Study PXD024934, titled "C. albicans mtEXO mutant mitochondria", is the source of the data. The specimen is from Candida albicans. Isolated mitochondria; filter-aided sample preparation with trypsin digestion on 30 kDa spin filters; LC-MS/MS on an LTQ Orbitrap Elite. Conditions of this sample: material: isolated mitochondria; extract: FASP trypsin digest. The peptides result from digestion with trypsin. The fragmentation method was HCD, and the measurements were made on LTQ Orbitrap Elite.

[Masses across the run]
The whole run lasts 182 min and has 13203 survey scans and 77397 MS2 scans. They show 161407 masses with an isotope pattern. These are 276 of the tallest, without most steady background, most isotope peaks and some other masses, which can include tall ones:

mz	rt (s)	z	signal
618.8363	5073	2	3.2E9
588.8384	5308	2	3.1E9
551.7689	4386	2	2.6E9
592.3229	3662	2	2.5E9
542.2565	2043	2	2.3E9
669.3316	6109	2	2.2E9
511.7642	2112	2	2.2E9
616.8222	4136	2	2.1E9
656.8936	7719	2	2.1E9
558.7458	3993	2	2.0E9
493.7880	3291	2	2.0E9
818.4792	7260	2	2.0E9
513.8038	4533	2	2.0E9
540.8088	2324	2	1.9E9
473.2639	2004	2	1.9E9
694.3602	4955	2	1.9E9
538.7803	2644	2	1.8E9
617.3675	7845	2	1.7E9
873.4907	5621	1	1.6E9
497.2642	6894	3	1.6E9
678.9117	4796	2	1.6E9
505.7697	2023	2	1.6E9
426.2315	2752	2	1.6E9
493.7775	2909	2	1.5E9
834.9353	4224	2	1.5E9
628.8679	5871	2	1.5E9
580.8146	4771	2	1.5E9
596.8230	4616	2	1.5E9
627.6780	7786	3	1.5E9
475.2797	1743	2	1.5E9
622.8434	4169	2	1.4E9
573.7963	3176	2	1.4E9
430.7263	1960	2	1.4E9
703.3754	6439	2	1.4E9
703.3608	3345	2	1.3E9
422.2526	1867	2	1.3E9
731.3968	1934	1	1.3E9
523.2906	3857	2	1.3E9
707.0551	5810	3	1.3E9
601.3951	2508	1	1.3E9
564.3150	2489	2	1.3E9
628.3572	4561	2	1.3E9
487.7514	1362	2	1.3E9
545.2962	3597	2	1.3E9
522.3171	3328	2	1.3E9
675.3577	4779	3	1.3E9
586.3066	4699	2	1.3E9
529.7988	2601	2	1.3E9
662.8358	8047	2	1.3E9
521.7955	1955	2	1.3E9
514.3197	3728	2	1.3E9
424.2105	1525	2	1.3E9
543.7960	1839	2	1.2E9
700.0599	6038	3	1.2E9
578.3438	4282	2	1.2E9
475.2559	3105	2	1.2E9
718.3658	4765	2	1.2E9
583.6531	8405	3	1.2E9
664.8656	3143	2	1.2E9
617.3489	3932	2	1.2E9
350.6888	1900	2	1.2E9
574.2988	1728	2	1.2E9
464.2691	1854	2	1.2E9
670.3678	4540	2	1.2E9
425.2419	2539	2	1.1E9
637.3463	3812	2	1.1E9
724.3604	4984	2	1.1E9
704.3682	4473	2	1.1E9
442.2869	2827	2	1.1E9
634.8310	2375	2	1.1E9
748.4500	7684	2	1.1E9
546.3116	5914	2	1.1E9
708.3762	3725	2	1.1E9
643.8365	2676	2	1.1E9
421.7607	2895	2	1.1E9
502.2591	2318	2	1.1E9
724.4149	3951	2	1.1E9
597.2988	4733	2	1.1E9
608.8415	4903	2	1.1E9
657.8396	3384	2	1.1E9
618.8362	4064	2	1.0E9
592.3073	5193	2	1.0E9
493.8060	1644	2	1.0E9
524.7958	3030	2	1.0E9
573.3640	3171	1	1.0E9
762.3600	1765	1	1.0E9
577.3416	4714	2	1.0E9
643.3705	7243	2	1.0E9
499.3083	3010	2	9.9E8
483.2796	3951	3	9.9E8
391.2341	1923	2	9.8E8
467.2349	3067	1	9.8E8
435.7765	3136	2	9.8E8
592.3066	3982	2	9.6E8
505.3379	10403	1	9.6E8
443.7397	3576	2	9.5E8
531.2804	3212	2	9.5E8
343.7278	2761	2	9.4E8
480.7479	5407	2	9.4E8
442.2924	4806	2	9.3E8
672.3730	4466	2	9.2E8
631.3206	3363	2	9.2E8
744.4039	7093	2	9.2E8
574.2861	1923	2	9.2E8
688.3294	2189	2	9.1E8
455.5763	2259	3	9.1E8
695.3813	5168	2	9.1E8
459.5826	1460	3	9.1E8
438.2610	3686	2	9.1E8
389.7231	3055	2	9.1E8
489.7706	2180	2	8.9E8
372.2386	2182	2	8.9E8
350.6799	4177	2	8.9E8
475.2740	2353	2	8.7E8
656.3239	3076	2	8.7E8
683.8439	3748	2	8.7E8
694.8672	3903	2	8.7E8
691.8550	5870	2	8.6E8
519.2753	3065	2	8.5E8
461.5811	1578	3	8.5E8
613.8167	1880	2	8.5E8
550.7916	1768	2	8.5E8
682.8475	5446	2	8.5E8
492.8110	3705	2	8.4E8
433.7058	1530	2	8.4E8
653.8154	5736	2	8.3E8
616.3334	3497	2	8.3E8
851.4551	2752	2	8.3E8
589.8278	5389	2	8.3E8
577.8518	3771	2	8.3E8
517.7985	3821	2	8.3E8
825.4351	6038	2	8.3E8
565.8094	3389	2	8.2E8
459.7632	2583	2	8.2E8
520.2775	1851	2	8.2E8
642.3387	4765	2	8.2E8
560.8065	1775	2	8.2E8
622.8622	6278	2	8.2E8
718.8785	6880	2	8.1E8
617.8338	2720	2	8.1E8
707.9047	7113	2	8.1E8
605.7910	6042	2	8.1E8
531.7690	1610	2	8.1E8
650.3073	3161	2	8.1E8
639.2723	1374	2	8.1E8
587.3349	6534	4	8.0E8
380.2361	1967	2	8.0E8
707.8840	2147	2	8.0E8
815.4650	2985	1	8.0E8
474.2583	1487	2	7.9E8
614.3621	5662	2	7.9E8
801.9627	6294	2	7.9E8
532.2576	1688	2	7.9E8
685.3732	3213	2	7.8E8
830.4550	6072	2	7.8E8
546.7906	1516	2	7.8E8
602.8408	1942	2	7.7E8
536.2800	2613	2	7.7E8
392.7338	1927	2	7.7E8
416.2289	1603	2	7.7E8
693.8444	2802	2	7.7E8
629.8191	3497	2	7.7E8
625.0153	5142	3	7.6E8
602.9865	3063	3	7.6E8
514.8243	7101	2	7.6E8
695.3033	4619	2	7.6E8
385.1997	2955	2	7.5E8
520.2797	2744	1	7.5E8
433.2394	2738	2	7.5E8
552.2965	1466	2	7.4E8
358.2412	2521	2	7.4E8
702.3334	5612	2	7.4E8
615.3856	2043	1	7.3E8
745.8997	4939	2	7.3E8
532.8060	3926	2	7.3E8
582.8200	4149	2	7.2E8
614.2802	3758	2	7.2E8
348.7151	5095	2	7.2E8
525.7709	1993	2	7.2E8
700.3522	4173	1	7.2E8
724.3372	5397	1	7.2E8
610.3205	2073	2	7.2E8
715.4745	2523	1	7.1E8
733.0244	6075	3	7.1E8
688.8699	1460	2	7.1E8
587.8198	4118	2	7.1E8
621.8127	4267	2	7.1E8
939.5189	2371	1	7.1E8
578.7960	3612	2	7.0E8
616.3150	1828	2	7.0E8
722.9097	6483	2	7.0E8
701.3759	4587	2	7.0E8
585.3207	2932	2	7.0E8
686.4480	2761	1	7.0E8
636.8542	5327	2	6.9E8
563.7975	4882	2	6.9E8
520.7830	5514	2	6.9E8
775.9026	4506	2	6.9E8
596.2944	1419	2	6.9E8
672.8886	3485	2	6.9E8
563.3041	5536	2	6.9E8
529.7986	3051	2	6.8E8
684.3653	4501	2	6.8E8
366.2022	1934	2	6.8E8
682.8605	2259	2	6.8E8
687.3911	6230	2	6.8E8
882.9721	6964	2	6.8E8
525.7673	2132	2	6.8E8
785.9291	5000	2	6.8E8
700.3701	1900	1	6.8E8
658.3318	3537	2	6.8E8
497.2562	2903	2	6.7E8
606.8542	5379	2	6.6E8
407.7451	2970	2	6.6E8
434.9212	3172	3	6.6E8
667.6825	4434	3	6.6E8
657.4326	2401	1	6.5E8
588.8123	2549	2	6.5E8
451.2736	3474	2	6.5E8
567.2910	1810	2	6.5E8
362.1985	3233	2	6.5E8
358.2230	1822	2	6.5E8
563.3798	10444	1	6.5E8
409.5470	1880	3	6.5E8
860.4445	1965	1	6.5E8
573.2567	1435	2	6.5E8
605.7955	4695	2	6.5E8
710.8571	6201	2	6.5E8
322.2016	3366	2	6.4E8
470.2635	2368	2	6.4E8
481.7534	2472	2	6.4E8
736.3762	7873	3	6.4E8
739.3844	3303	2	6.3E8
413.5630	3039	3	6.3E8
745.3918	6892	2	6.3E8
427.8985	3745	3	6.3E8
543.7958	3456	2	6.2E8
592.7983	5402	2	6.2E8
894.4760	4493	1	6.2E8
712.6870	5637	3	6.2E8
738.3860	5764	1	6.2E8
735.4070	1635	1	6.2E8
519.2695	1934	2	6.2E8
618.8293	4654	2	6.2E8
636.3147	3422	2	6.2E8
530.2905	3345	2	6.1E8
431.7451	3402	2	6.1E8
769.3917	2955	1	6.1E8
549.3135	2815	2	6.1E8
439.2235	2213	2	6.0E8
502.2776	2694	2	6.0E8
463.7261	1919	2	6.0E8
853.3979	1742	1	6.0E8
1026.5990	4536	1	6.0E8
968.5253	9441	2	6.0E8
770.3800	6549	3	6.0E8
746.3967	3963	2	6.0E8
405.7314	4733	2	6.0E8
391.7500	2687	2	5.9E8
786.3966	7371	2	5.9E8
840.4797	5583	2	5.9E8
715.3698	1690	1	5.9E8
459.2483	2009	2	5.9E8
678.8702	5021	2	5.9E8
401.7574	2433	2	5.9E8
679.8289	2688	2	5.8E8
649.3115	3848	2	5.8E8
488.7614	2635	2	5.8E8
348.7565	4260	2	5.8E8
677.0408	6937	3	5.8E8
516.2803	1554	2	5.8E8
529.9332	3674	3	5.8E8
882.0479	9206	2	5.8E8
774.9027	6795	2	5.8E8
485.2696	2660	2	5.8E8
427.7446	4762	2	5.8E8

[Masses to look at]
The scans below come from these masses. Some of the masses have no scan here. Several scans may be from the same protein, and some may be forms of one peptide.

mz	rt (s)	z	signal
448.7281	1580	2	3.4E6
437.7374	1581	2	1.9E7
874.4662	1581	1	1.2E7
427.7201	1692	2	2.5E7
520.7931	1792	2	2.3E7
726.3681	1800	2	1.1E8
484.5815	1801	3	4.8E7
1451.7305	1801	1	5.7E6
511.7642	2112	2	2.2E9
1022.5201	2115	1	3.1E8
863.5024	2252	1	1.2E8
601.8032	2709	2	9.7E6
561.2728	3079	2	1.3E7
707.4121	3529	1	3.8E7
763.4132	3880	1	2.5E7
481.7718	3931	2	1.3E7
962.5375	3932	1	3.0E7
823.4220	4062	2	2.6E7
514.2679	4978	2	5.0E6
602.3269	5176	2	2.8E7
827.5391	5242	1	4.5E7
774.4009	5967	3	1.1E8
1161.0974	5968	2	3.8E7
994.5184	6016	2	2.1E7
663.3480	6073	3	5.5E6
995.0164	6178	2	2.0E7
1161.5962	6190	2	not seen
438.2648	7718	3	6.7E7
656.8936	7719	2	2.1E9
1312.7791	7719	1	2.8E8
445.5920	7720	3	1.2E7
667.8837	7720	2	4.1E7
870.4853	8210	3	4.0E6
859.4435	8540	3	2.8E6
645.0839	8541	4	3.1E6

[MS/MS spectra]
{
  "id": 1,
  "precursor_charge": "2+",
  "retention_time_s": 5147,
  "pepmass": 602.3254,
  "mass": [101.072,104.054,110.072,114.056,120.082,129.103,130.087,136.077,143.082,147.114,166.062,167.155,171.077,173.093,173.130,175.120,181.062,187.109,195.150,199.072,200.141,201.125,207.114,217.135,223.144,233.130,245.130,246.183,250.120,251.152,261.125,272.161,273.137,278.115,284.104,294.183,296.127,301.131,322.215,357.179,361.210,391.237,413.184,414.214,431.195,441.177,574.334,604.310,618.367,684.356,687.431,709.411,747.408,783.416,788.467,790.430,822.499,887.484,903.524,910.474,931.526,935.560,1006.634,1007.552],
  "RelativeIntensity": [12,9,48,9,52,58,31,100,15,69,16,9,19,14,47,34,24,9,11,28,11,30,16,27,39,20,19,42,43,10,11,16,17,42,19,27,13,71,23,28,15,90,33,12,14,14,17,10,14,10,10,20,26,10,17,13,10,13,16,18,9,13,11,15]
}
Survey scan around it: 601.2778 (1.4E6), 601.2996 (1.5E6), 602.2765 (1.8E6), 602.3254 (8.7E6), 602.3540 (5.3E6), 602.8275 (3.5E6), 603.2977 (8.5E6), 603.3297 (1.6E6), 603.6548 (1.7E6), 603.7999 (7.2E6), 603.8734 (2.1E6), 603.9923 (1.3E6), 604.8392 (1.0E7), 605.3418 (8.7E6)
Candidate: YHLSTAAVDVK, probability 99%
Peak identities:
147.11	y1
246.18	y2
361.21	y3
790.43	y8
903.52	y9
301.13	b2
414.21	b3
129.10	y1-H2O
130.09	y1-NH3
273.14	a2
357.18	int(AAVD)
110.07	imm H
136.08	imm Y

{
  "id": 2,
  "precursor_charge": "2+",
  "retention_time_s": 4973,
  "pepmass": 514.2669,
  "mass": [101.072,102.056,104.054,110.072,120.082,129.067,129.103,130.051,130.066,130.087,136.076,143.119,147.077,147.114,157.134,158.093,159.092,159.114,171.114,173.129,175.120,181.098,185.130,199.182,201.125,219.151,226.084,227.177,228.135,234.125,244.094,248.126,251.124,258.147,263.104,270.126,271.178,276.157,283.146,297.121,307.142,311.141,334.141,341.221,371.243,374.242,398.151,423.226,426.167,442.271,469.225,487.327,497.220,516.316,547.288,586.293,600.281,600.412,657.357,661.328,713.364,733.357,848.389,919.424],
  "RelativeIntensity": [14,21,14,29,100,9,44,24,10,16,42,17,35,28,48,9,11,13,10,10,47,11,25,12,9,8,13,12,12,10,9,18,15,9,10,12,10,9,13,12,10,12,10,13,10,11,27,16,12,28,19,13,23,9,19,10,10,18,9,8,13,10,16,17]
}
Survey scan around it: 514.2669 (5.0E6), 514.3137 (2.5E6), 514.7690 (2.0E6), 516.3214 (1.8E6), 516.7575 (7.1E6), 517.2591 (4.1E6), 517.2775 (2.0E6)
Candidate: SGGILYFDR, probability 55%
Peak identities:
175.12	y1
600.28	y4
713.36	y5
158.09	y1-NH3
120.08	imm F
136.08	imm Y

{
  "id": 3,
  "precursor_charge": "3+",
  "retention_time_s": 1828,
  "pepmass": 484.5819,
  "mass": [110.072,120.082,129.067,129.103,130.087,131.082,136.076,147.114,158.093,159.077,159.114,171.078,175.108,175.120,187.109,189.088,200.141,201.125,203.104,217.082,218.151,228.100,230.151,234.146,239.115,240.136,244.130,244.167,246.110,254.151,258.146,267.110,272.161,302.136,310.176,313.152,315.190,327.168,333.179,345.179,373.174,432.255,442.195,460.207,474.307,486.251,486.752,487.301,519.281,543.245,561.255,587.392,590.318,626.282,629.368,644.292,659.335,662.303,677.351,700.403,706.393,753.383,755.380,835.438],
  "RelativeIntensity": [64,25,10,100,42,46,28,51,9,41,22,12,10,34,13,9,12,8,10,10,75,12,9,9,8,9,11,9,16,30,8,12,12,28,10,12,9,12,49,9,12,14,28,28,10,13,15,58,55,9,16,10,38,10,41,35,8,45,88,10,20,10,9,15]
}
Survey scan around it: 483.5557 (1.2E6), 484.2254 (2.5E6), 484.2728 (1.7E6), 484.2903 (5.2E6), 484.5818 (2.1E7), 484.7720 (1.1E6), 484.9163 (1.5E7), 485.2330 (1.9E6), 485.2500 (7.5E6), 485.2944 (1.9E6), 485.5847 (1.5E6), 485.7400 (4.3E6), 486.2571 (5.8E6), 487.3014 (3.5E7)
Candidate: TTKDDTISASVDAK, probability 99%
Peak identities:
147.11	y1
218.15	y2
333.18	y3
519.28	y5
590.32	y6
677.35	y7
203.10	b2
561.26	b5
662.30	b6
129.10	y1-H2O
130.09	y1-NH3
200.14	y2-H2O
201.13	y2-NH3
659.34	y7-H2O
543.25	b5-H2O
644.29	b6-H2O
175.11	a2
228.10	int(SAS-H2O)
240.14	int(ASV-H2O)
246.11	int(SAS)
254.15	int(ISA-H2O)
258.15	int(ASV)
272.16	int(ISA)
302.14	int(SVD)
327.17	int(TKD-H2O)
345.18	int(TKD)
373.17	int(ASVD)
460.21	int(TKDD)

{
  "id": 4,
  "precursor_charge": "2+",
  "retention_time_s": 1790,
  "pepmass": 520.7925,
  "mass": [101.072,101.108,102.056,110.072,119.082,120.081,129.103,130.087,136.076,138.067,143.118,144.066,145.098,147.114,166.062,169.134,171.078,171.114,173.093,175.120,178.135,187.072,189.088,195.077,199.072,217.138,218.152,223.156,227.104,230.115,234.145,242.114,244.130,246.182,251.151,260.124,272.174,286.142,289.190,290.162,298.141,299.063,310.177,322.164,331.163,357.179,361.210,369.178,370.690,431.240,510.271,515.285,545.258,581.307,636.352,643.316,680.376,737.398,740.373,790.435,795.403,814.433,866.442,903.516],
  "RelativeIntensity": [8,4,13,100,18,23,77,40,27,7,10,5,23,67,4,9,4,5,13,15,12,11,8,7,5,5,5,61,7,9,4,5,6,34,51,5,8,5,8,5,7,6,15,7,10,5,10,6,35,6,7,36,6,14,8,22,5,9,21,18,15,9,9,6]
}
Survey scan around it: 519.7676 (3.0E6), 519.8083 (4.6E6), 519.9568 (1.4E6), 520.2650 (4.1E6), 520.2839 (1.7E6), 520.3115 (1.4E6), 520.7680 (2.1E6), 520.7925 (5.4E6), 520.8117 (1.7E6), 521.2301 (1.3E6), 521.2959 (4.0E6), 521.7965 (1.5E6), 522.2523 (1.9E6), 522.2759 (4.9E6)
Relative to scan 1, this peptide measures about 163.07 Da lighter. The peaks in common include scan 1's y1, y2, y3, y8 and y9. Moved by the same mass: that scan's b3 to 251.15 (b2 here).
Candidate: HLSTAAVDVK, probability 99%
Peak identities:
147.11	y1
246.18	y2
361.21	y3
790.44	y8
903.52	y9
251.15	b2
510.27	b5
581.31	b6
680.38	b7
795.40	b8
129.10	y1-H2O
130.09	y1-NH3
223.16	a2
143.12	int(AV-CO)
145.10	int(TA-CO)
171.08	int(ST-H2O)
171.11	int(AV)
173.09	int(TA)
189.09	int(ST)
242.11	int(STA-H2O)
244.13	int(TAA)
260.12	int(STA)
286.14	int(AVD)
331.16	int(STAA)
357.18	int(AAVD)
101.11	imm K
110.07	imm H

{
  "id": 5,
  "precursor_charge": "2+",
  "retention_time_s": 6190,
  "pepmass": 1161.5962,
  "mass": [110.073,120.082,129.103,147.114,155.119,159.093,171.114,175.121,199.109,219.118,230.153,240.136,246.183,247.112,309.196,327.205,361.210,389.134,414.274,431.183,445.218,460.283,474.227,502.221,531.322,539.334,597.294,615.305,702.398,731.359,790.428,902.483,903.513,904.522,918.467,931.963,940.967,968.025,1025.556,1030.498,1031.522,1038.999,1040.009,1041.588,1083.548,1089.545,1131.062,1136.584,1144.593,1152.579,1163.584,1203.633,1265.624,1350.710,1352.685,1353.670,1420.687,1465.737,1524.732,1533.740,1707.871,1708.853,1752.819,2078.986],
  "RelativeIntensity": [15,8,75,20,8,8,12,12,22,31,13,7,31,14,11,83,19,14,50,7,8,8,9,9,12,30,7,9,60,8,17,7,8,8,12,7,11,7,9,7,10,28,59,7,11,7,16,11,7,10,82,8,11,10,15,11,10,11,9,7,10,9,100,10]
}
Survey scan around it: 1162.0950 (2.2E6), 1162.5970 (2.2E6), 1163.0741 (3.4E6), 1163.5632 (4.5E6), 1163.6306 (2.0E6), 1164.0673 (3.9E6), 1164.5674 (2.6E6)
Against scan 1, the neutral mass is about 1118.54 Da heavier. Shared peaks include that scan's y1, y2, y3, y8 and y9.
Candidate: ASN[Deamidated]DLINKDFYHLSTAAVDVK, probability 90%
Peak identities:
147.11	y1
246.18	y2
361.21	y3
460.28	y4
531.32	y5
790.43	y8
903.51	y9
1203.63	y11
1350.71	y12
1465.74	y13
1707.87	y15
389.13	b4
502.22	b5
615.31	b6
931.96	b17^2
1039.00	b19^2
129.10	y1-H2O
902.48	y16-NH3^2
597.29	b6-H2O
1030.50	b19-NH3^2
1152.58	precursor-H2O^2
431.18	int(SN[Deamidated]DL)
110.07	imm H
120.08	imm F
904.52	y9 iso1

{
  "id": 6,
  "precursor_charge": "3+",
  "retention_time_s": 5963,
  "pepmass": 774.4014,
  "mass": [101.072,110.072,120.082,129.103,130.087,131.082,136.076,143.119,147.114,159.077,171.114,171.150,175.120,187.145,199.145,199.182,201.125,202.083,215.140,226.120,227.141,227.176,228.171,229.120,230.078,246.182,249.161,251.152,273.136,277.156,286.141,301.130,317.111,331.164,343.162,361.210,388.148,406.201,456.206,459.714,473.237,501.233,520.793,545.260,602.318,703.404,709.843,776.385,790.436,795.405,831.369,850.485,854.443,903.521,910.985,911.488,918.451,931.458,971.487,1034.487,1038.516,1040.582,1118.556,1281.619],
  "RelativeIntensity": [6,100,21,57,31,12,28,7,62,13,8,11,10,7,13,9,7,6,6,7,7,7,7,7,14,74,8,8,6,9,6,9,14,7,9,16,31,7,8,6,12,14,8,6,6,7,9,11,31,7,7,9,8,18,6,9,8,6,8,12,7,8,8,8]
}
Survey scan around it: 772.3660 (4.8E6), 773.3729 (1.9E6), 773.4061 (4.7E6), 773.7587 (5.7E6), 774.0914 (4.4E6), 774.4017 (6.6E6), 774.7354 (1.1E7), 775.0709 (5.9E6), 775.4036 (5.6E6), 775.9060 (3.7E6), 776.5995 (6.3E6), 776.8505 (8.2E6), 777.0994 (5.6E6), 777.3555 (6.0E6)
Compared with scan 5, the neutral mass is about 1.00 Da lighter. The peaks in common include scan 5's y1, y2, y3, y8 and y9. Shifted by that mass, divided by the ion's charge: scan 5's b4 to 388.15, b5 to 501.23, b17^2 to 931.46, b19^2 to 1038.52.
Candidate: ASNDLINKDFYHLSTAAVDVK, probability 99%
Peak identities:
147.11	y1
246.18	y2
361.21	y3
703.40	y7
790.44	y8
903.52	y9
1040.58	y10
520.79	y10^2
854.44	y15^2
910.99	y16^2
159.08	b2
388.15	b4
501.23	b5
971.49	b9
1118.56	b10
1281.62	b11
709.84	b12^2
931.46	b17^2
1038.52	b19^2
129.10	y1-H2O
130.09	y1-NH3
228.17	y2-H2O
131.08	a2
473.24	a5
143.12	int(AV-CO)
171.11	int(AV)
199.18	int(LI-CO)
201.13	int(LS)
202.08	int(SN)
227.18	int(LI)
229.12	int(DL)
230.08	int(ND)
251.15	int(HL)
273.14	int(YH-CO)
286.14	int(AVD)
301.13	int(YH)
317.11	int(SND)
331.16	int(STAA)
343.16	int(NDL)
110.07	imm H
120.08	imm F
136.08	imm Y
911.49	y16^2 iso1

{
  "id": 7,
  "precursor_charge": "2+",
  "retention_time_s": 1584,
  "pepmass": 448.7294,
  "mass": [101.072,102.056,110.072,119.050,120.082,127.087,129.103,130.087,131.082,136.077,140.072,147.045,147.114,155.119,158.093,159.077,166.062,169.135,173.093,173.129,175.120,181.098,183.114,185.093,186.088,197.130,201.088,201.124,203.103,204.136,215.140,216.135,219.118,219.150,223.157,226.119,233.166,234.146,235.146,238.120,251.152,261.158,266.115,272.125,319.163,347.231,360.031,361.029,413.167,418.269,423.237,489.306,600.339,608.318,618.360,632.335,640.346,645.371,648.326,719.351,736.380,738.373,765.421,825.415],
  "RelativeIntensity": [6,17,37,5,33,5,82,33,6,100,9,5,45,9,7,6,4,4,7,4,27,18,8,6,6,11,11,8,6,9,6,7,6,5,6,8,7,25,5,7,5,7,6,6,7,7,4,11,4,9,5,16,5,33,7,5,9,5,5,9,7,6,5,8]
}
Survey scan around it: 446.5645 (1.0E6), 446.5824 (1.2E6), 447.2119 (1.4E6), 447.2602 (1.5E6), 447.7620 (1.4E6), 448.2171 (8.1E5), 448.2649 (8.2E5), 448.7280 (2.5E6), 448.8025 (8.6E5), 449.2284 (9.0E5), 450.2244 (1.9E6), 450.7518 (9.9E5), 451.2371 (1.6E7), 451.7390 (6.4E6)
Candidate: ASNDLINK, carrying a sodium ion in place of a proton (+21.982 Da) at an undetermined site, probability 40%
Peak identities:
147.11	y1
261.16	y2
738.37	y6
825.42	y7
159.08	b2
129.10	y1-H2O
130.09	y1-NH3
131.08	a2

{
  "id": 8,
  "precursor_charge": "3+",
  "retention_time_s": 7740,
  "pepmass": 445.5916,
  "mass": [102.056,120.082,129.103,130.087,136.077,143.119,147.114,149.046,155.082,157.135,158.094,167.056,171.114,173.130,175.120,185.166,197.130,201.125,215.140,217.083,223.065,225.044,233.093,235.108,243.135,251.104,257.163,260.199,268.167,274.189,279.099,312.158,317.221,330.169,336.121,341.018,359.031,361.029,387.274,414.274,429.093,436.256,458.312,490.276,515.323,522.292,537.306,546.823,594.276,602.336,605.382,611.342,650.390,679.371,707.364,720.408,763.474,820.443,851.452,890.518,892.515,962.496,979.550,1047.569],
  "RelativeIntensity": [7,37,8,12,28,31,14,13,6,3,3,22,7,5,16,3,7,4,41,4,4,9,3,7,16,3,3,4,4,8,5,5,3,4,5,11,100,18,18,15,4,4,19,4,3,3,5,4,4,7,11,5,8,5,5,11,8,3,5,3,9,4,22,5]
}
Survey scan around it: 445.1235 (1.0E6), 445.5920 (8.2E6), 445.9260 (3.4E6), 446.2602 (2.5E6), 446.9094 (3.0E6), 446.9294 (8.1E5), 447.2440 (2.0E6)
Candidate: IELSELLTPGLK with a sodium ion in place of a proton (+21.982 Da) (unlocalised), probability 90%
Peak identities:
147.11	y1
260.20	y2
317.22	y3
414.27	y4
515.32	y5
892.52	y8
979.55	y9
490.28	y9^2
546.82	y10^2
611.34	y11^2
243.14	b2
594.28	b5
707.36	b6
820.44	b7
129.10	y1-H2O
130.09	y1-NH3
602.34	y11-H2O^2
215.14	a2
679.37	a6
268.17	int(PGL)
312.16	int(ELS-H2O)
330.17	int(ELS)
102.06	imm E

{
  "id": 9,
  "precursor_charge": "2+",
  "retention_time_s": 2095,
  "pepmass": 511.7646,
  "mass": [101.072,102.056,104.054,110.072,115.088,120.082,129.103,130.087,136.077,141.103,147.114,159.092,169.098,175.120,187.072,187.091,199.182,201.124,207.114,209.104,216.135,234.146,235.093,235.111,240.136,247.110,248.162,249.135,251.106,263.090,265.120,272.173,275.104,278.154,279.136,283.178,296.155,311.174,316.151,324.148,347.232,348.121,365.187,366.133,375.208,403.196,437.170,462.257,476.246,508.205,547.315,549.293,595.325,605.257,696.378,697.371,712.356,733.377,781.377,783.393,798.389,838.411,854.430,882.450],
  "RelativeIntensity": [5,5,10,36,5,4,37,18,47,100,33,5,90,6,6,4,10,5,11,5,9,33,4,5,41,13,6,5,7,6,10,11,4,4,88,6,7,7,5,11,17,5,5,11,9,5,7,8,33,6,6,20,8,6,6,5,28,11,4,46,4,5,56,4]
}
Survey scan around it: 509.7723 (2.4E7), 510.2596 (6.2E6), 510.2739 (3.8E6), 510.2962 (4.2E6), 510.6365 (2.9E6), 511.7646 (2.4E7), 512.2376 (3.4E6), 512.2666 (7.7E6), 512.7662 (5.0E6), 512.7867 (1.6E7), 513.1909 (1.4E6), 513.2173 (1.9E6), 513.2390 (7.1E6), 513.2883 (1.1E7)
Candidate: APAAYSDLSK, probability 99%
Peak identities:
147.11	y1
234.15	y2
347.23	y3
462.26	y4
549.29	y5
712.36	y6
783.39	y7
854.43	y8
476.25	y9^2
169.10	b2
240.14	b3
311.17	b4
129.10	y1-H2O
130.09	y1-NH3
216.14	y2-H2O
141.10	a2
283.18	a4
201.12	int(LS)
207.11	int(AY-CO)
235.11	int(AY)
251.11	int(YS)
316.15	int(SDL)
348.12	int(YSD-H2O)
366.13	int(YSD)
437.17	int(AYSD)
605.26	int(PAAYSD)
136.08	imm Y

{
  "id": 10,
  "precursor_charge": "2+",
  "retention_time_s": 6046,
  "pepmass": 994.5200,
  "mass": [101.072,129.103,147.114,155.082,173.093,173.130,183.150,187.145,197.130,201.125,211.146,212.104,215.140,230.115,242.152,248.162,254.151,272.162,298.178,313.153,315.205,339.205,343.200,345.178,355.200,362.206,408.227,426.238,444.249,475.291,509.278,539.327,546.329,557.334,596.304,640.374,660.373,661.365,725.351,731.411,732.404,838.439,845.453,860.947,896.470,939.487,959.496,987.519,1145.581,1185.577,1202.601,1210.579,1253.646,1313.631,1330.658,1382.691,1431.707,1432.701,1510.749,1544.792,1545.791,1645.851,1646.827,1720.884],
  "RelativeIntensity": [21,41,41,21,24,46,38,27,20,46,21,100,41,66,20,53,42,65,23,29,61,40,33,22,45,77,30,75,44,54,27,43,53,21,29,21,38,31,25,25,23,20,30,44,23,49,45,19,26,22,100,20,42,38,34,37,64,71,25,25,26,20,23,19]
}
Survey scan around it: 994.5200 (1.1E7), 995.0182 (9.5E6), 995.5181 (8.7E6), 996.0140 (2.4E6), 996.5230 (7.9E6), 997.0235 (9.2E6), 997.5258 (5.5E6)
Candidate: ATGLTLTQGWNNANALNTK, probability 99%
Peak identities:
147.11	y1
248.16	y2
362.21	y3
475.29	y4
546.33	y5
660.37	y6
731.41	y7
845.45	y8
959.50	y9
1145.58	y10
1202.60	y11
1330.66	y12
1431.71	y13
1544.79	y14
1645.85	y15
173.09	b2
230.12	b3
343.20	b4
444.25	b5
557.33	b6
129.10	y1-H2O
345.18	y3-NH3
1185.58	y11-NH3
1313.63	y12-NH3
155.08	b2-H2O
212.10	b3-H2O
426.24	b5-H2O
539.33	b6-H2O
640.37	b7-H2O
315.21	a4
187.15	int(LT-CO)
197.13	int(LT-H2O)
215.14	int(LT)
254.15	int(TGL-H2O)
272.16	int(TGL)
101.07	imm Q
1432.70	y13 iso1
1545.79	y14 iso1

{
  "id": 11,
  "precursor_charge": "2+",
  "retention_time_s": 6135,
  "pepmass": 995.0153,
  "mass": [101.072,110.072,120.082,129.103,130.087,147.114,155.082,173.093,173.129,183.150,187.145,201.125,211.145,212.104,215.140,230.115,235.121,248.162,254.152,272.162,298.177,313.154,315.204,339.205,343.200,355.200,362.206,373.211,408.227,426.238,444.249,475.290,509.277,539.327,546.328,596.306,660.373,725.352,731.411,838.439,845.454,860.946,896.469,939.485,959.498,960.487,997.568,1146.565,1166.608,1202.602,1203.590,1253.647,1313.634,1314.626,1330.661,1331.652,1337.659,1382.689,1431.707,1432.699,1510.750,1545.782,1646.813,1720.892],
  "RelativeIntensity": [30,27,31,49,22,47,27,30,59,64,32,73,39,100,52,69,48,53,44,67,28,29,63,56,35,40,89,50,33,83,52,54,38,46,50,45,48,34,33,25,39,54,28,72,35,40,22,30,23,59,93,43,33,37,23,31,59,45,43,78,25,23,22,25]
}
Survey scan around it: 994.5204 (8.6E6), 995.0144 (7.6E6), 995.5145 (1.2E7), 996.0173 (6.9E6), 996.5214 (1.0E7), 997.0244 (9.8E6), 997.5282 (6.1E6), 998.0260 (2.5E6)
Compared with scan 10, the neutral mass is about 0.99 Da heavier. Shared peaks include that scan's y1, y2, y3, y4, y5, y6, y7 and y8. Moved by the same mass: scan 10's y9 to 960.49, y10 to 1146.57, y11 to 1203.59, y12 to 1331.65, y13 to 1432.70.
Candidate: ATGLTLTQGWN[Deamidated]NANALNTK, probability 95%
Peak identities:
147.11	y1
248.16	y2
362.21	y3
475.29	y4
546.33	y5
660.37	y6
731.41	y7
845.45	y8
960.49	y9
1146.57	y10
1203.59	y11
1331.65	y12
1432.70	y13
1545.78	y14
1646.81	y15
959.50	y18^2
173.09	b2
230.12	b3
343.20	b4
444.25	b5
129.10	y1-H2O
130.09	y1-NH3
1313.63	y12-H2O
1314.63	y12-NH3
155.08	b2-H2O
212.10	b3-H2O
426.24	b5-H2O
539.33	b6-H2O
315.20	a4
187.15	int(LT-CO)
215.14	int(LT)
254.15	int(TGL-H2O)
272.16	int(TGL)
373.21	int(TGLT)
101.07	imm Q

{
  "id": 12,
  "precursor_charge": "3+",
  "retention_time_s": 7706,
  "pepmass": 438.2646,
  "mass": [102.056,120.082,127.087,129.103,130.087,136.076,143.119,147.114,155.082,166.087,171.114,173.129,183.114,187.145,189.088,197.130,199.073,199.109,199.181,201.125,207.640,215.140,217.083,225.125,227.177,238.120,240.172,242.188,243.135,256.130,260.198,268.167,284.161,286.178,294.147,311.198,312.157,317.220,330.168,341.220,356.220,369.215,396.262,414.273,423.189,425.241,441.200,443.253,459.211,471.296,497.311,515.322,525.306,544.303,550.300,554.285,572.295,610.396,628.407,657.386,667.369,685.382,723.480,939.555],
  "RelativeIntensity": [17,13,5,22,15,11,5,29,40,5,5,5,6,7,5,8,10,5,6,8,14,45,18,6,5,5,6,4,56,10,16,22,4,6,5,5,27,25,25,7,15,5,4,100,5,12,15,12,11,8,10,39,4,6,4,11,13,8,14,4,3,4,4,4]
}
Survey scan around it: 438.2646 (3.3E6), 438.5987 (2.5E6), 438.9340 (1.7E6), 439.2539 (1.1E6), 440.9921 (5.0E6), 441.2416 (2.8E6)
Against scan 8, the neutral mass is about 21.98 Da lighter. Shared peaks include scan 8's b2, y1, y2, y3, y4 and y5. Shifted by that mass: scan 8's b5 to 572.30, b6 to 685.38.
Candidate: IELSELLTPGLK, probability 99%
Peak identities:
147.11	y1
260.20	y2
317.22	y3
414.27	y4
207.64	y4^2
515.32	y5
628.41	y6
243.14	b2
356.22	b3
443.25	b4
572.30	b5
685.38	b6
129.10	y1-H2O
130.09	y1-NH3
242.19	y2-H2O
396.26	y4-H2O
497.31	y5-H2O
610.40	y6-H2O
723.48	y7-H2O
939.56	y9-H2O
225.13	b2-H2O
425.24	b4-H2O
554.29	b5-H2O
667.37	b6-H2O
215.14	a2
544.30	a5
657.39	a6
127.09	int(PG-CO)
143.12	int(GL-CO)
155.08	int(PG)
171.11	int(GL)
173.13	int(LS-CO)
183.11	int(LS-H2O)
189.09	int(SE-CO)
199.07	int(SE-H2O)
199.11	int(TP)
199.18	int(LL-CO)
201.13	int(LS)
217.08	int(SE)
227.18	int(LL)
238.12	int(TPG-H2O)
256.13	int(TPG)
268.17	int(PGL)
312.16	int(ELS-H2O)
330.17	int(ELS)
369.22	int(LTPG)
459.21	int(ELSE)
102.06	imm E

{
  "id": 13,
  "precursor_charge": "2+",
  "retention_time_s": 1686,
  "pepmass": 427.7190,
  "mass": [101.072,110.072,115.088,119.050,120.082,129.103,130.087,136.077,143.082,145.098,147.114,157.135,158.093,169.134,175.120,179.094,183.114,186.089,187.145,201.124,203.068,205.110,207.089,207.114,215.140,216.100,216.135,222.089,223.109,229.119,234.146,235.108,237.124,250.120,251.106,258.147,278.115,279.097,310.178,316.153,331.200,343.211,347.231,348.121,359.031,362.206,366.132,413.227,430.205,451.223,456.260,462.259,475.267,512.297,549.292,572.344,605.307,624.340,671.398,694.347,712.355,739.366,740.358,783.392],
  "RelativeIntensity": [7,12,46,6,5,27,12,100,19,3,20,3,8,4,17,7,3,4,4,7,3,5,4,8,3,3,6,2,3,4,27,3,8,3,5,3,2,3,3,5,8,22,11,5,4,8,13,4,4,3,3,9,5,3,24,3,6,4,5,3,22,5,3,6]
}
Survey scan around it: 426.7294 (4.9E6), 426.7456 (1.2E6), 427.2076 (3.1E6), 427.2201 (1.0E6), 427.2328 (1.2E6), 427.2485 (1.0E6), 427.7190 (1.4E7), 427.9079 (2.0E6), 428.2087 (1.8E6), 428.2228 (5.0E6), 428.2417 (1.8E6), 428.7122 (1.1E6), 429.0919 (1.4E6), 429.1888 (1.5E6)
Against scan 9, this peptide measures about 168.09 Da lighter. The peaks in common include scan 9's y1, y2, y3, y4, y5, y6 and y7. Moved by the same mass: that scan's b4 to 143.08 (b2 here).
Candidate: AAYSDLSK, probability 99%
Peak identities:
147.11	y1
234.15	y2
347.23	y3
462.26	y4
549.29	y5
712.36	y6
783.39	y7
143.08	b2
129.10	y1-H2O
130.09	y1-NH3
216.14	y2-H2O
694.35	y6-H2O
115.09	a2
183.11	int(LS-H2O)
201.12	int(LS)
203.07	int(SD)
207.11	int(AY-CO)
223.11	int(YS-CO)
229.12	int(DL)
235.11	int(AY)
251.11	int(YS)
316.15	int(SDL)
348.12	int(YSD-H2O)
366.13	int(YSD)
136.08	imm Y

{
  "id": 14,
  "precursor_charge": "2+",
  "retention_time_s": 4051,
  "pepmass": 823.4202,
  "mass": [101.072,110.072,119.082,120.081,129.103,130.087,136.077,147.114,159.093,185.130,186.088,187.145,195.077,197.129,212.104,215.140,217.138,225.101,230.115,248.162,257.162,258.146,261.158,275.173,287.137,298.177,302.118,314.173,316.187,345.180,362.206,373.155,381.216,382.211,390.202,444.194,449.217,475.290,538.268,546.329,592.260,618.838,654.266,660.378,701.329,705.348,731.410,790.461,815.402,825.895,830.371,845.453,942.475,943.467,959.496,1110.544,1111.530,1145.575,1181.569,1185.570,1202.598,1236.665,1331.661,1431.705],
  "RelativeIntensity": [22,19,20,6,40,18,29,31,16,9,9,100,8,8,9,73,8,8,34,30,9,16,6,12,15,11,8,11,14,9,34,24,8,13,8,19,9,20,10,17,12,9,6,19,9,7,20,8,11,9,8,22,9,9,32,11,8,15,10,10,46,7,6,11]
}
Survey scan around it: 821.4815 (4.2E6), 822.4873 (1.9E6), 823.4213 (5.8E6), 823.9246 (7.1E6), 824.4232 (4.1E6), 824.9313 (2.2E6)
Compared with scan 10, the neutral mass is about 342.20 Da lighter. The peaks in common include that scan's y4, y5, y7, y8, y9, y10, y11 and y13. Moved by the same mass: scan 10's b6 to 215.14 (b2 here).
Candidate: TLTQGWNNANALNTK, probability 99%
Peak identities:
147.11	y1
248.16	y2
362.21	y3
475.29	y4
546.33	y5
731.41	y7
845.45	y8
959.50	y9
1145.58	y10
1202.60	y11
1431.71	y13
215.14	b2
316.19	b3
129.10	y1-H2O
130.09	y1-NH3
345.18	y3-NH3
942.48	y9-NH3
1185.57	y11-NH3
197.13	b2-H2O
298.18	b3-H2O
187.15	a2
185.13	int(AL)
186.09	int(QG)
212.10	int(TQ-H2O)
230.12	int(TQ)
287.14	int(TQG)
101.07	imm Q
159.09	imm W

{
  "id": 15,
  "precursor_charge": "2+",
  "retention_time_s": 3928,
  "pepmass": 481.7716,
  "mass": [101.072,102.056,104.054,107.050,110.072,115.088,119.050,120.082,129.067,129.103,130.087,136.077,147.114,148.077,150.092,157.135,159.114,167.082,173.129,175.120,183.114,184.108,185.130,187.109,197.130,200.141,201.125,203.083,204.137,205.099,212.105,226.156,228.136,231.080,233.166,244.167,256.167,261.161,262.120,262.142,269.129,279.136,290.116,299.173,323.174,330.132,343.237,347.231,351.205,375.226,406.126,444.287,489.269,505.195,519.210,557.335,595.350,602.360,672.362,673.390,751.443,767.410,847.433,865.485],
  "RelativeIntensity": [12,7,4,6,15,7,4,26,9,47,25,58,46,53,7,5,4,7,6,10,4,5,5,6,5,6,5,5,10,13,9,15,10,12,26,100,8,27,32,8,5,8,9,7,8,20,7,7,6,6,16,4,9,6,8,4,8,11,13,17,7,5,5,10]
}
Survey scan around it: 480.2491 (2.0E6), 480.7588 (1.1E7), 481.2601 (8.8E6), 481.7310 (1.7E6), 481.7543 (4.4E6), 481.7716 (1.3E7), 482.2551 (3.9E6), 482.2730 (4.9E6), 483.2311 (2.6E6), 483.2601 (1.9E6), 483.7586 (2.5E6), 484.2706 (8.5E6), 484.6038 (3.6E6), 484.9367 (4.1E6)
Candidate: PNGVTFTVK, probability 99%
Peak identities:
147.11	y1
347.23	y3
595.35	y5
751.44	y7
865.49	y8
212.11	b2
269.13	b3
129.10	y1-H2O
130.09	y1-NH3
184.11	a2
120.08	imm F

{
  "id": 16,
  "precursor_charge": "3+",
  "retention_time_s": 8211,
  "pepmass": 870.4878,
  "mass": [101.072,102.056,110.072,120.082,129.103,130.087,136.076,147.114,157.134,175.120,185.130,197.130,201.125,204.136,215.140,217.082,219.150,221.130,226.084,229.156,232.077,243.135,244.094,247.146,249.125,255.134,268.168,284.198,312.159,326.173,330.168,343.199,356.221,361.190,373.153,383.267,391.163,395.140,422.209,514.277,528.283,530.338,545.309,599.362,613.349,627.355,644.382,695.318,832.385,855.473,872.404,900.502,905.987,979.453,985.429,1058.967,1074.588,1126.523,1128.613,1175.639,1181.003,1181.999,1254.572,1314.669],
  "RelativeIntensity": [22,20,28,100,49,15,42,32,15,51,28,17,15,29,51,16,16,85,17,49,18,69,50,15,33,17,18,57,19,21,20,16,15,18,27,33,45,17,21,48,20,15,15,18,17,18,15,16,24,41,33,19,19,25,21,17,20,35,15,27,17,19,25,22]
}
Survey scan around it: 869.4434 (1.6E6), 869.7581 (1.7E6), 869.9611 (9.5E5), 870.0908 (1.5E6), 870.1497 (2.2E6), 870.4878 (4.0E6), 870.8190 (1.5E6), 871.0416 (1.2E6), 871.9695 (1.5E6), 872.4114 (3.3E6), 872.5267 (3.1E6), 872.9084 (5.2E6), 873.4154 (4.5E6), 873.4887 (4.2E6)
Candidate: IELSELLTPGLKGELDTSVVPNGAR as its M+1 isotope, probability 90%
Peak identities:
175.12	y1
514.28	y5
613.35	y6
900.50	y9
1128.61	y11
1314.67	y13
855.47	y17^2
905.99	y18^2
243.14	b2
356.22	b3
249.13	y5-NH3^2
1074.59	y21-H2O^2
215.14	a2
268.17	int(PGL)
312.16	int(ELS-H2O)
330.17	int(ELS)
102.06	imm E

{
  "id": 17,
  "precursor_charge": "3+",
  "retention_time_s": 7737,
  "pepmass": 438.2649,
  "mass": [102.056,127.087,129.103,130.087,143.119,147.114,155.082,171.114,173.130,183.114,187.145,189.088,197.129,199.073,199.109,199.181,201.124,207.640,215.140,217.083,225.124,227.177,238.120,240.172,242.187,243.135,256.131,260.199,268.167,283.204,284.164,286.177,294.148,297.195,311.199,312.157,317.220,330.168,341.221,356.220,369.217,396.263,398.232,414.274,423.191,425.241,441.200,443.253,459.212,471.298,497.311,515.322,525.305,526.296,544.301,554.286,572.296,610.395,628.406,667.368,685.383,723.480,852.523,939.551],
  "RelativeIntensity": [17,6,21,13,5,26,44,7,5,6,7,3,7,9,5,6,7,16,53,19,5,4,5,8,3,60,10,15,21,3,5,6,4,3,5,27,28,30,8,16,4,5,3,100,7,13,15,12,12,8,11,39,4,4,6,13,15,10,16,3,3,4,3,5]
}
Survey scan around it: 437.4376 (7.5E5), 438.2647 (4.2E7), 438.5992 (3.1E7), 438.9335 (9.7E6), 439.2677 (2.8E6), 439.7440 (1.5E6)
Same precursor as scan 12. The peaks in common include that scan's b6, y1, y2, y3, y4, y4^2, y5 and y6.
Candidate: IELSELLTPGLK, probability 99%
Peak identities:
147.11	y1
260.20	y2
317.22	y3
414.27	y4
207.64	y4^2
515.32	y5
628.41	y6
243.14	b2
356.22	b3
443.25	b4
572.30	b5
685.38	b6
129.10	y1-H2O
130.09	y1-NH3
242.19	y2-H2O
396.26	y4-H2O
497.31	y5-H2O
610.40	y6-H2O
723.48	y7-H2O
852.52	y8-H2O
939.55	y9-H2O
225.12	b2-H2O
425.24	b4-H2O
554.29	b5-H2O
667.37	b6-H2O
215.14	a2
544.30	a5
127.09	int(PG-CO)
143.12	int(GL-CO)
155.08	int(PG)
171.11	int(GL)
173.13	int(LS-CO)
183.11	int(LS-H2O)
189.09	int(SE-CO)
199.07	int(SE-H2O)
199.11	int(TP)
199.18	int(LL-CO)
201.12	int(LS)
217.08	int(SE)
227.18	int(LL)
238.12	int(TPG-H2O)
256.13	int(TPG)
268.17	int(PGL)
312.16	int(ELS-H2O)
330.17	int(ELS)
369.22	int(LTPG)
459.21	int(ELSE)
102.06	imm E

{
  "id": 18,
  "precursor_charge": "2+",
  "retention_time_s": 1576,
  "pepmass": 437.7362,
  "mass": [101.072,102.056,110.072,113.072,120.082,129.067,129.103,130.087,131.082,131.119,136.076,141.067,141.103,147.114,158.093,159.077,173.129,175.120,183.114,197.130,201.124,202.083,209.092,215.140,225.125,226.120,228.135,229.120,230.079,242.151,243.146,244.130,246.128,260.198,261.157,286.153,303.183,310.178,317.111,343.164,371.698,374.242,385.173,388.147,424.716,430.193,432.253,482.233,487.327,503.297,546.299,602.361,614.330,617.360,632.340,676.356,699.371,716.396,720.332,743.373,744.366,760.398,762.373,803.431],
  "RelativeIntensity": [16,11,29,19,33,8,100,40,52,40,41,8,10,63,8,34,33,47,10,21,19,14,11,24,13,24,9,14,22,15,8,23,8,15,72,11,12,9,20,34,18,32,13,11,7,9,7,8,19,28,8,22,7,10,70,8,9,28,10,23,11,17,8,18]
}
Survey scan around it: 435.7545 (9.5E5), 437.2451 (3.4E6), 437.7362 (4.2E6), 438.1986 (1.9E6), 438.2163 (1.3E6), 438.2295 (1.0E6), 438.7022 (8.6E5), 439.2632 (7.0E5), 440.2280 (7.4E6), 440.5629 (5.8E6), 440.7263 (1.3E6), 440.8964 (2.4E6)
Relative to scan 6, the neutral mass is about 1446.72 Da lighter. Recurring here: scan 6's b2, b4 and y1.
Candidate: ASNDLINK, probability 99%
Peak identities:
147.11	y1
261.16	y2
374.24	y3
487.33	y4
716.40	y6
803.43	y7
159.08	b2
388.15	b4
129.10	y1-H2O
130.09	y1-NH3
243.15	y2-H2O
244.13	y2-NH3
699.37	y6-NH3
141.07	b2-H2O
131.08	a2
317.11	int(SND)
343.16	int(NDL)
430.19	int(SNDL)

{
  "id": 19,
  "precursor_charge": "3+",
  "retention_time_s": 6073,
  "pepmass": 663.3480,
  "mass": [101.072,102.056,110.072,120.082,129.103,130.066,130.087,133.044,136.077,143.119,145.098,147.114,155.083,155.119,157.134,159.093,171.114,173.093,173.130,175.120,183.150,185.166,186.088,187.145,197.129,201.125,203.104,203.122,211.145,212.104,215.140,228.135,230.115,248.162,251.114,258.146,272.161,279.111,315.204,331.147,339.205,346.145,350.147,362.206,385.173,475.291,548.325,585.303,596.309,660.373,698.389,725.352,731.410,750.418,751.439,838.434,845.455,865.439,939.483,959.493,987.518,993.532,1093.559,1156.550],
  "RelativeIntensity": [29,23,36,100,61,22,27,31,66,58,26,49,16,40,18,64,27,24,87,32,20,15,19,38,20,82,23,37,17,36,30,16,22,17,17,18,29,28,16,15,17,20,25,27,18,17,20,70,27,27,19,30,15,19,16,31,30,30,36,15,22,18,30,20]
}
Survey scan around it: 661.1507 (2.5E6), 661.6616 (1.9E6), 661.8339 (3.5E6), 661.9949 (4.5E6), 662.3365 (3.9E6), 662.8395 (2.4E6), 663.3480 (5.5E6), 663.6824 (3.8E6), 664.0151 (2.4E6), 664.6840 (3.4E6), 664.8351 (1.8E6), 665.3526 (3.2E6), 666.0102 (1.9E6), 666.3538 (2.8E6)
The same neutral mass as scan 10, in a different charge state and at about the same time. Recurring here: that scan's y1, y2, y3, y4, y6, y7, y8 and y9.
Candidate: ATGLTLTQGWNNANALNTK, probability 99%
Peak identities:
147.11	y1
248.16	y2
362.21	y3
475.29	y4
660.37	y6
731.41	y7
845.46	y8
959.49	y9
173.09	b2
230.12	b3
129.10	y1-H2O
130.09	y1-NH3
155.08	b2-H2O
212.10	b3-H2O
145.10	a2
272.16	int(TGL)
101.07	imm Q
159.09	imm W

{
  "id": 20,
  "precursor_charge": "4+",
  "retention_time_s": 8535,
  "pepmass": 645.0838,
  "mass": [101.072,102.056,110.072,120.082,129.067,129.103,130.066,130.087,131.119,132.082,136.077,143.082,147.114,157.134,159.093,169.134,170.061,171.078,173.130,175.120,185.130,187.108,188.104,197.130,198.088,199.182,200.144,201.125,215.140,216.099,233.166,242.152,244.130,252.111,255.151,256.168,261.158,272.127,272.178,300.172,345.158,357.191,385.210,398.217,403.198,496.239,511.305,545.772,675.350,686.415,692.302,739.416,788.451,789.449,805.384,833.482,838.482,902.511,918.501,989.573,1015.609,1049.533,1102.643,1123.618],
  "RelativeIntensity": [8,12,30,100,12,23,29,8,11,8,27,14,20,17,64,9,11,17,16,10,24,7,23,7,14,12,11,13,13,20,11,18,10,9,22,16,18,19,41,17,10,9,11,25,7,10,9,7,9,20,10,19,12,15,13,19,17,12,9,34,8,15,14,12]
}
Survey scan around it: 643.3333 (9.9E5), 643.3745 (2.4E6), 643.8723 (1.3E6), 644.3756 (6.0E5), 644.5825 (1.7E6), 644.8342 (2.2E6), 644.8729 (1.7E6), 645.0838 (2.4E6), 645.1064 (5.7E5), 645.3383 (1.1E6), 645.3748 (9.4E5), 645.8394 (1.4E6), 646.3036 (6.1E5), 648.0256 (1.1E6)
Candidate: NTFPVDNHEIWVADVVDIIHNK as its M+2 isotope, probability 90%
Peak identities:
147.11	y1
261.16	y2
398.22	y3
511.31	y4
739.42	y6
838.48	y7
1123.62	y10
216.10	b2
129.10	y1-H2O
130.09	y1-NH3
244.13	y2-NH3
198.09	b2-H2O
345.16	b3-H2O
188.10	a2
357.19	int(WVA)
385.21	int(VADV)
692.30	int(PVDNHE)
102.06	imm E
110.07	imm H
120.08	imm F
159.09	imm W

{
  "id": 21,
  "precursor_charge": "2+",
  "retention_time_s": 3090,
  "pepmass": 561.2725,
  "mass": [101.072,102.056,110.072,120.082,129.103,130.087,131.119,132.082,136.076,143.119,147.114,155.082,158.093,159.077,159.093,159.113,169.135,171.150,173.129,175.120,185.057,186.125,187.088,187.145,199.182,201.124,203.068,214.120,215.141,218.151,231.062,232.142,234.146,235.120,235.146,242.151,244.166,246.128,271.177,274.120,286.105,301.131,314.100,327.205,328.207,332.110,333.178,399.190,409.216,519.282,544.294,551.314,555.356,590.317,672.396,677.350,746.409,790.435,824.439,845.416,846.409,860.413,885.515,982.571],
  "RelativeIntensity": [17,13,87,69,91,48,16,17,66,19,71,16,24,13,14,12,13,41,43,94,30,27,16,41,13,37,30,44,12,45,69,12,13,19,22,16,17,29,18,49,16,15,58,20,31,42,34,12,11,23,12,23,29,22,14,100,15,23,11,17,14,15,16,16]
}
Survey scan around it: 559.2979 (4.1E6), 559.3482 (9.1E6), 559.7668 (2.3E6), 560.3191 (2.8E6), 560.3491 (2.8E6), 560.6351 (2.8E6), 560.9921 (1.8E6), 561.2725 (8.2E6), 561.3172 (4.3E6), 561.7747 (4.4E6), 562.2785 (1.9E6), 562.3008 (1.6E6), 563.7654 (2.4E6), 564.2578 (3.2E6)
Against scan 3, the neutral mass is about 330.19 Da lighter. The peaks in common include scan 3's y1, y2, y3, y5, y6 and y7. Moved by the same mass: scan 3's b5 to 231.06 (b2 here), b6 to 332.11 (b3 here).
Candidate: DDTISASVDAK, probability 99%
Peak identities:
147.11	y1
218.15	y2
333.18	y3
519.28	y5
590.32	y6
677.35	y7
790.44	y8
231.06	b2
332.11	b3
129.10	y1-H2O
130.09	y1-NH3
201.12	y2-NH3
314.10	b3-H2O
203.07	a2

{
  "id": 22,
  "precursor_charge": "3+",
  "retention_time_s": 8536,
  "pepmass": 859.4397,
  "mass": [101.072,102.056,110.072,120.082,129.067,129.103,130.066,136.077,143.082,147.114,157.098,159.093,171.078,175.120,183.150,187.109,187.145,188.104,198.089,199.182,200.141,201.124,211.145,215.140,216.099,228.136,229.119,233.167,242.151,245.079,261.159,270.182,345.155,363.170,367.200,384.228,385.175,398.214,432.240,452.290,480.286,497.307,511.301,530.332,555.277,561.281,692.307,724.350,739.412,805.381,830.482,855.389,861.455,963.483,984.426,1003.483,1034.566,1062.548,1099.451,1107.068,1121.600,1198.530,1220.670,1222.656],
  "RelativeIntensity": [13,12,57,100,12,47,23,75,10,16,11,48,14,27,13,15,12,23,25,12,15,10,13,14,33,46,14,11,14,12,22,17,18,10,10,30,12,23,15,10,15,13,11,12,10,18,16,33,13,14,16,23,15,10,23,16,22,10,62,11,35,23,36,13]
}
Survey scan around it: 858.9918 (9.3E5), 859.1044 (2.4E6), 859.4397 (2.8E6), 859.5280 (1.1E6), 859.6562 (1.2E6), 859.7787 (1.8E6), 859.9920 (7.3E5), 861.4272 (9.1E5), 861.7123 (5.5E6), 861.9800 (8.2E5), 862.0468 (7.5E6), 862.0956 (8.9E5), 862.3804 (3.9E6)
Candidate: NTFPVDNHEIWVADVVDIIHNK as its M+1 isotope, probability 90%
Peak identities:
147.11	y1
261.16	y2
398.21	y3
511.30	y4
739.41	y6
1222.66	y11
1107.07	y19^2
216.10	b2
363.17	b3
129.10	y1-H2O
1034.57	y9-H2O
198.09	b2-H2O
345.16	b3-H2O
188.10	a2
692.31	int(PVDNHE)
102.06	imm E
110.07	imm H
120.08	imm F
159.09	imm W

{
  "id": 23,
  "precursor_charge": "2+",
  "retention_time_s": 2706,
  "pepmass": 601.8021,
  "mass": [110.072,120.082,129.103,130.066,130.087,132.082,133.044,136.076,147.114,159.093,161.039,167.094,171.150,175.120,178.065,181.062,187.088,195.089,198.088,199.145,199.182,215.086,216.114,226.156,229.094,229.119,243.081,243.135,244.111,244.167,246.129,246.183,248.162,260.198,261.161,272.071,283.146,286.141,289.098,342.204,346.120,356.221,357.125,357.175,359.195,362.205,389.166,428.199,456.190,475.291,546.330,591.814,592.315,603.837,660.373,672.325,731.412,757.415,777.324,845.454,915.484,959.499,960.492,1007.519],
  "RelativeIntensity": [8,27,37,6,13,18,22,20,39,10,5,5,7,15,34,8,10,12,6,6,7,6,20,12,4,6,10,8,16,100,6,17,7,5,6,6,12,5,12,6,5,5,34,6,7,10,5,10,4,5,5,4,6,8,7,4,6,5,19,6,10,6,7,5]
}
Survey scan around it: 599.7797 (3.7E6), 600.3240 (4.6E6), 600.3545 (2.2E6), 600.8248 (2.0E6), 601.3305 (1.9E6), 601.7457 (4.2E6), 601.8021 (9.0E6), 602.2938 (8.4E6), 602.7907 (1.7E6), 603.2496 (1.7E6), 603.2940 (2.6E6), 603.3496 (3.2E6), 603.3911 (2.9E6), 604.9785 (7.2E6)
Compared with scan 14, the neutral mass is about 443.24 Da lighter. Shared peaks include that scan's y1, y2, y3, y4, y5, y7, y8 and y9.
Candidate: GWNNANALNTK, probability 99%
Peak identities:
147.11	y1
248.16	y2
362.21	y3
475.29	y4
546.33	y5
660.37	y6
731.41	y7
845.45	y8
959.50	y9
244.11	b2
129.10	y1-H2O
130.09	y1-NH3
216.11	a2
159.09	imm W

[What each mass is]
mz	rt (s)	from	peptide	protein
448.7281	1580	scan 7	ASNDLINK plus a sodium ion in place of a proton (+21.982 Da), site not determined (only a guess)	POR1, if the peptide is right
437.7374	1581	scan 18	ASNDLINK	POR1
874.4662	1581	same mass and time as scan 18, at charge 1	ASNDLINK	POR1
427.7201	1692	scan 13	AAYSDLSK	POR1
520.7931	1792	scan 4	HLSTAAVDVK	POR1
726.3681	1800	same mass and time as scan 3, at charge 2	TTKDDTISASVDAK	POR1
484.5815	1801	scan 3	TTKDDTISASVDAK	POR1
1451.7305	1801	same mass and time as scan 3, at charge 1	TTKDDTISASVDAK	POR1
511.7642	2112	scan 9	APAAYSDLSK	POR1
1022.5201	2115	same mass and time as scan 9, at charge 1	APAAYSDLSK	POR1
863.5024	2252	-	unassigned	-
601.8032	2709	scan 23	GWNNANALNTK	POR1
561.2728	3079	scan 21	DDTISASVDAK	POR1
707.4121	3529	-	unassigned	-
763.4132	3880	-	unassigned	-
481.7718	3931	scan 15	PNGVTFTVK	POR1
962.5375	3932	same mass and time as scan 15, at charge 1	PNGVTFTVK	POR1
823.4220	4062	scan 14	TLTQGWNNANALNTK	POR1
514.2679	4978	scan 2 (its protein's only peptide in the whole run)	SGGILYFDR (uncertain)	Flavin reductase like domain-containing protein (A0A1D8PG03), if the peptide is right (rests on one peptide)
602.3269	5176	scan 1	YHLSTAAVDVK	POR1
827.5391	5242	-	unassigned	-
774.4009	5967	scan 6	ASNDLINKDFYHLSTAAVDVK	POR1
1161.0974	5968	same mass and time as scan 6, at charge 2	ASNDLINKDFYHLSTAAVDVK	POR1
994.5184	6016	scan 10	ATGLTLTQGWNNANALNTK	POR1
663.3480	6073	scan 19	ATGLTLTQGWNNANALNTK	POR1
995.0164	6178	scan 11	ATGLTLTQGWN[Deamidated]NANALNTK	POR1
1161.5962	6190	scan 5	ASN[Deamidated]DLINKDFYHLSTAAVDVK	POR1
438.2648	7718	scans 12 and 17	IELSELLTPGLK	POR1
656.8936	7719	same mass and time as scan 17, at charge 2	IELSELLTPGLK	POR1
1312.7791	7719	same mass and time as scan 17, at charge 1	IELSELLTPGLK	POR1
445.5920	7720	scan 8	IELSELLTPGLK with a sodium ion in place of a proton (+21.982 Da); the site is not settled	POR1
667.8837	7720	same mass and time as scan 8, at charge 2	IELSELLTPGLK with a sodium ion in place of a proton (+21.982 Da); the site is not settled	POR1
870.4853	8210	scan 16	IELSELLTPGLKGELDTSVVPNGAR as its M+1 isotope	POR1
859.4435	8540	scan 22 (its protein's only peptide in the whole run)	NTFPVDNHEIWVADVVDIIHNK as its M+1 isotope	Flavin reductase like domain-containing protein (A0A1D8PG03) (rests on one peptide)
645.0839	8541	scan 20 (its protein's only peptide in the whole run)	NTFPVDNHEIWVADVVDIIHNK as its M+2 isotope	Flavin reductase like domain-containing protein (A0A1D8PG03) (rests on one peptide)

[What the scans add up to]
- Scans 1, 3, 4, 5, 6, 8, 9, 10, 11, 12, 13, 14, 15, 16, 17, 18, 19, 21 and 23: 14 peptides of Mitochondrial outer membrane protein porin (POR1, P83781). These scans cover residues 2-32, 36-44, 47-60 and 65-108 of its 282 residues. Scan 7 may belong here too.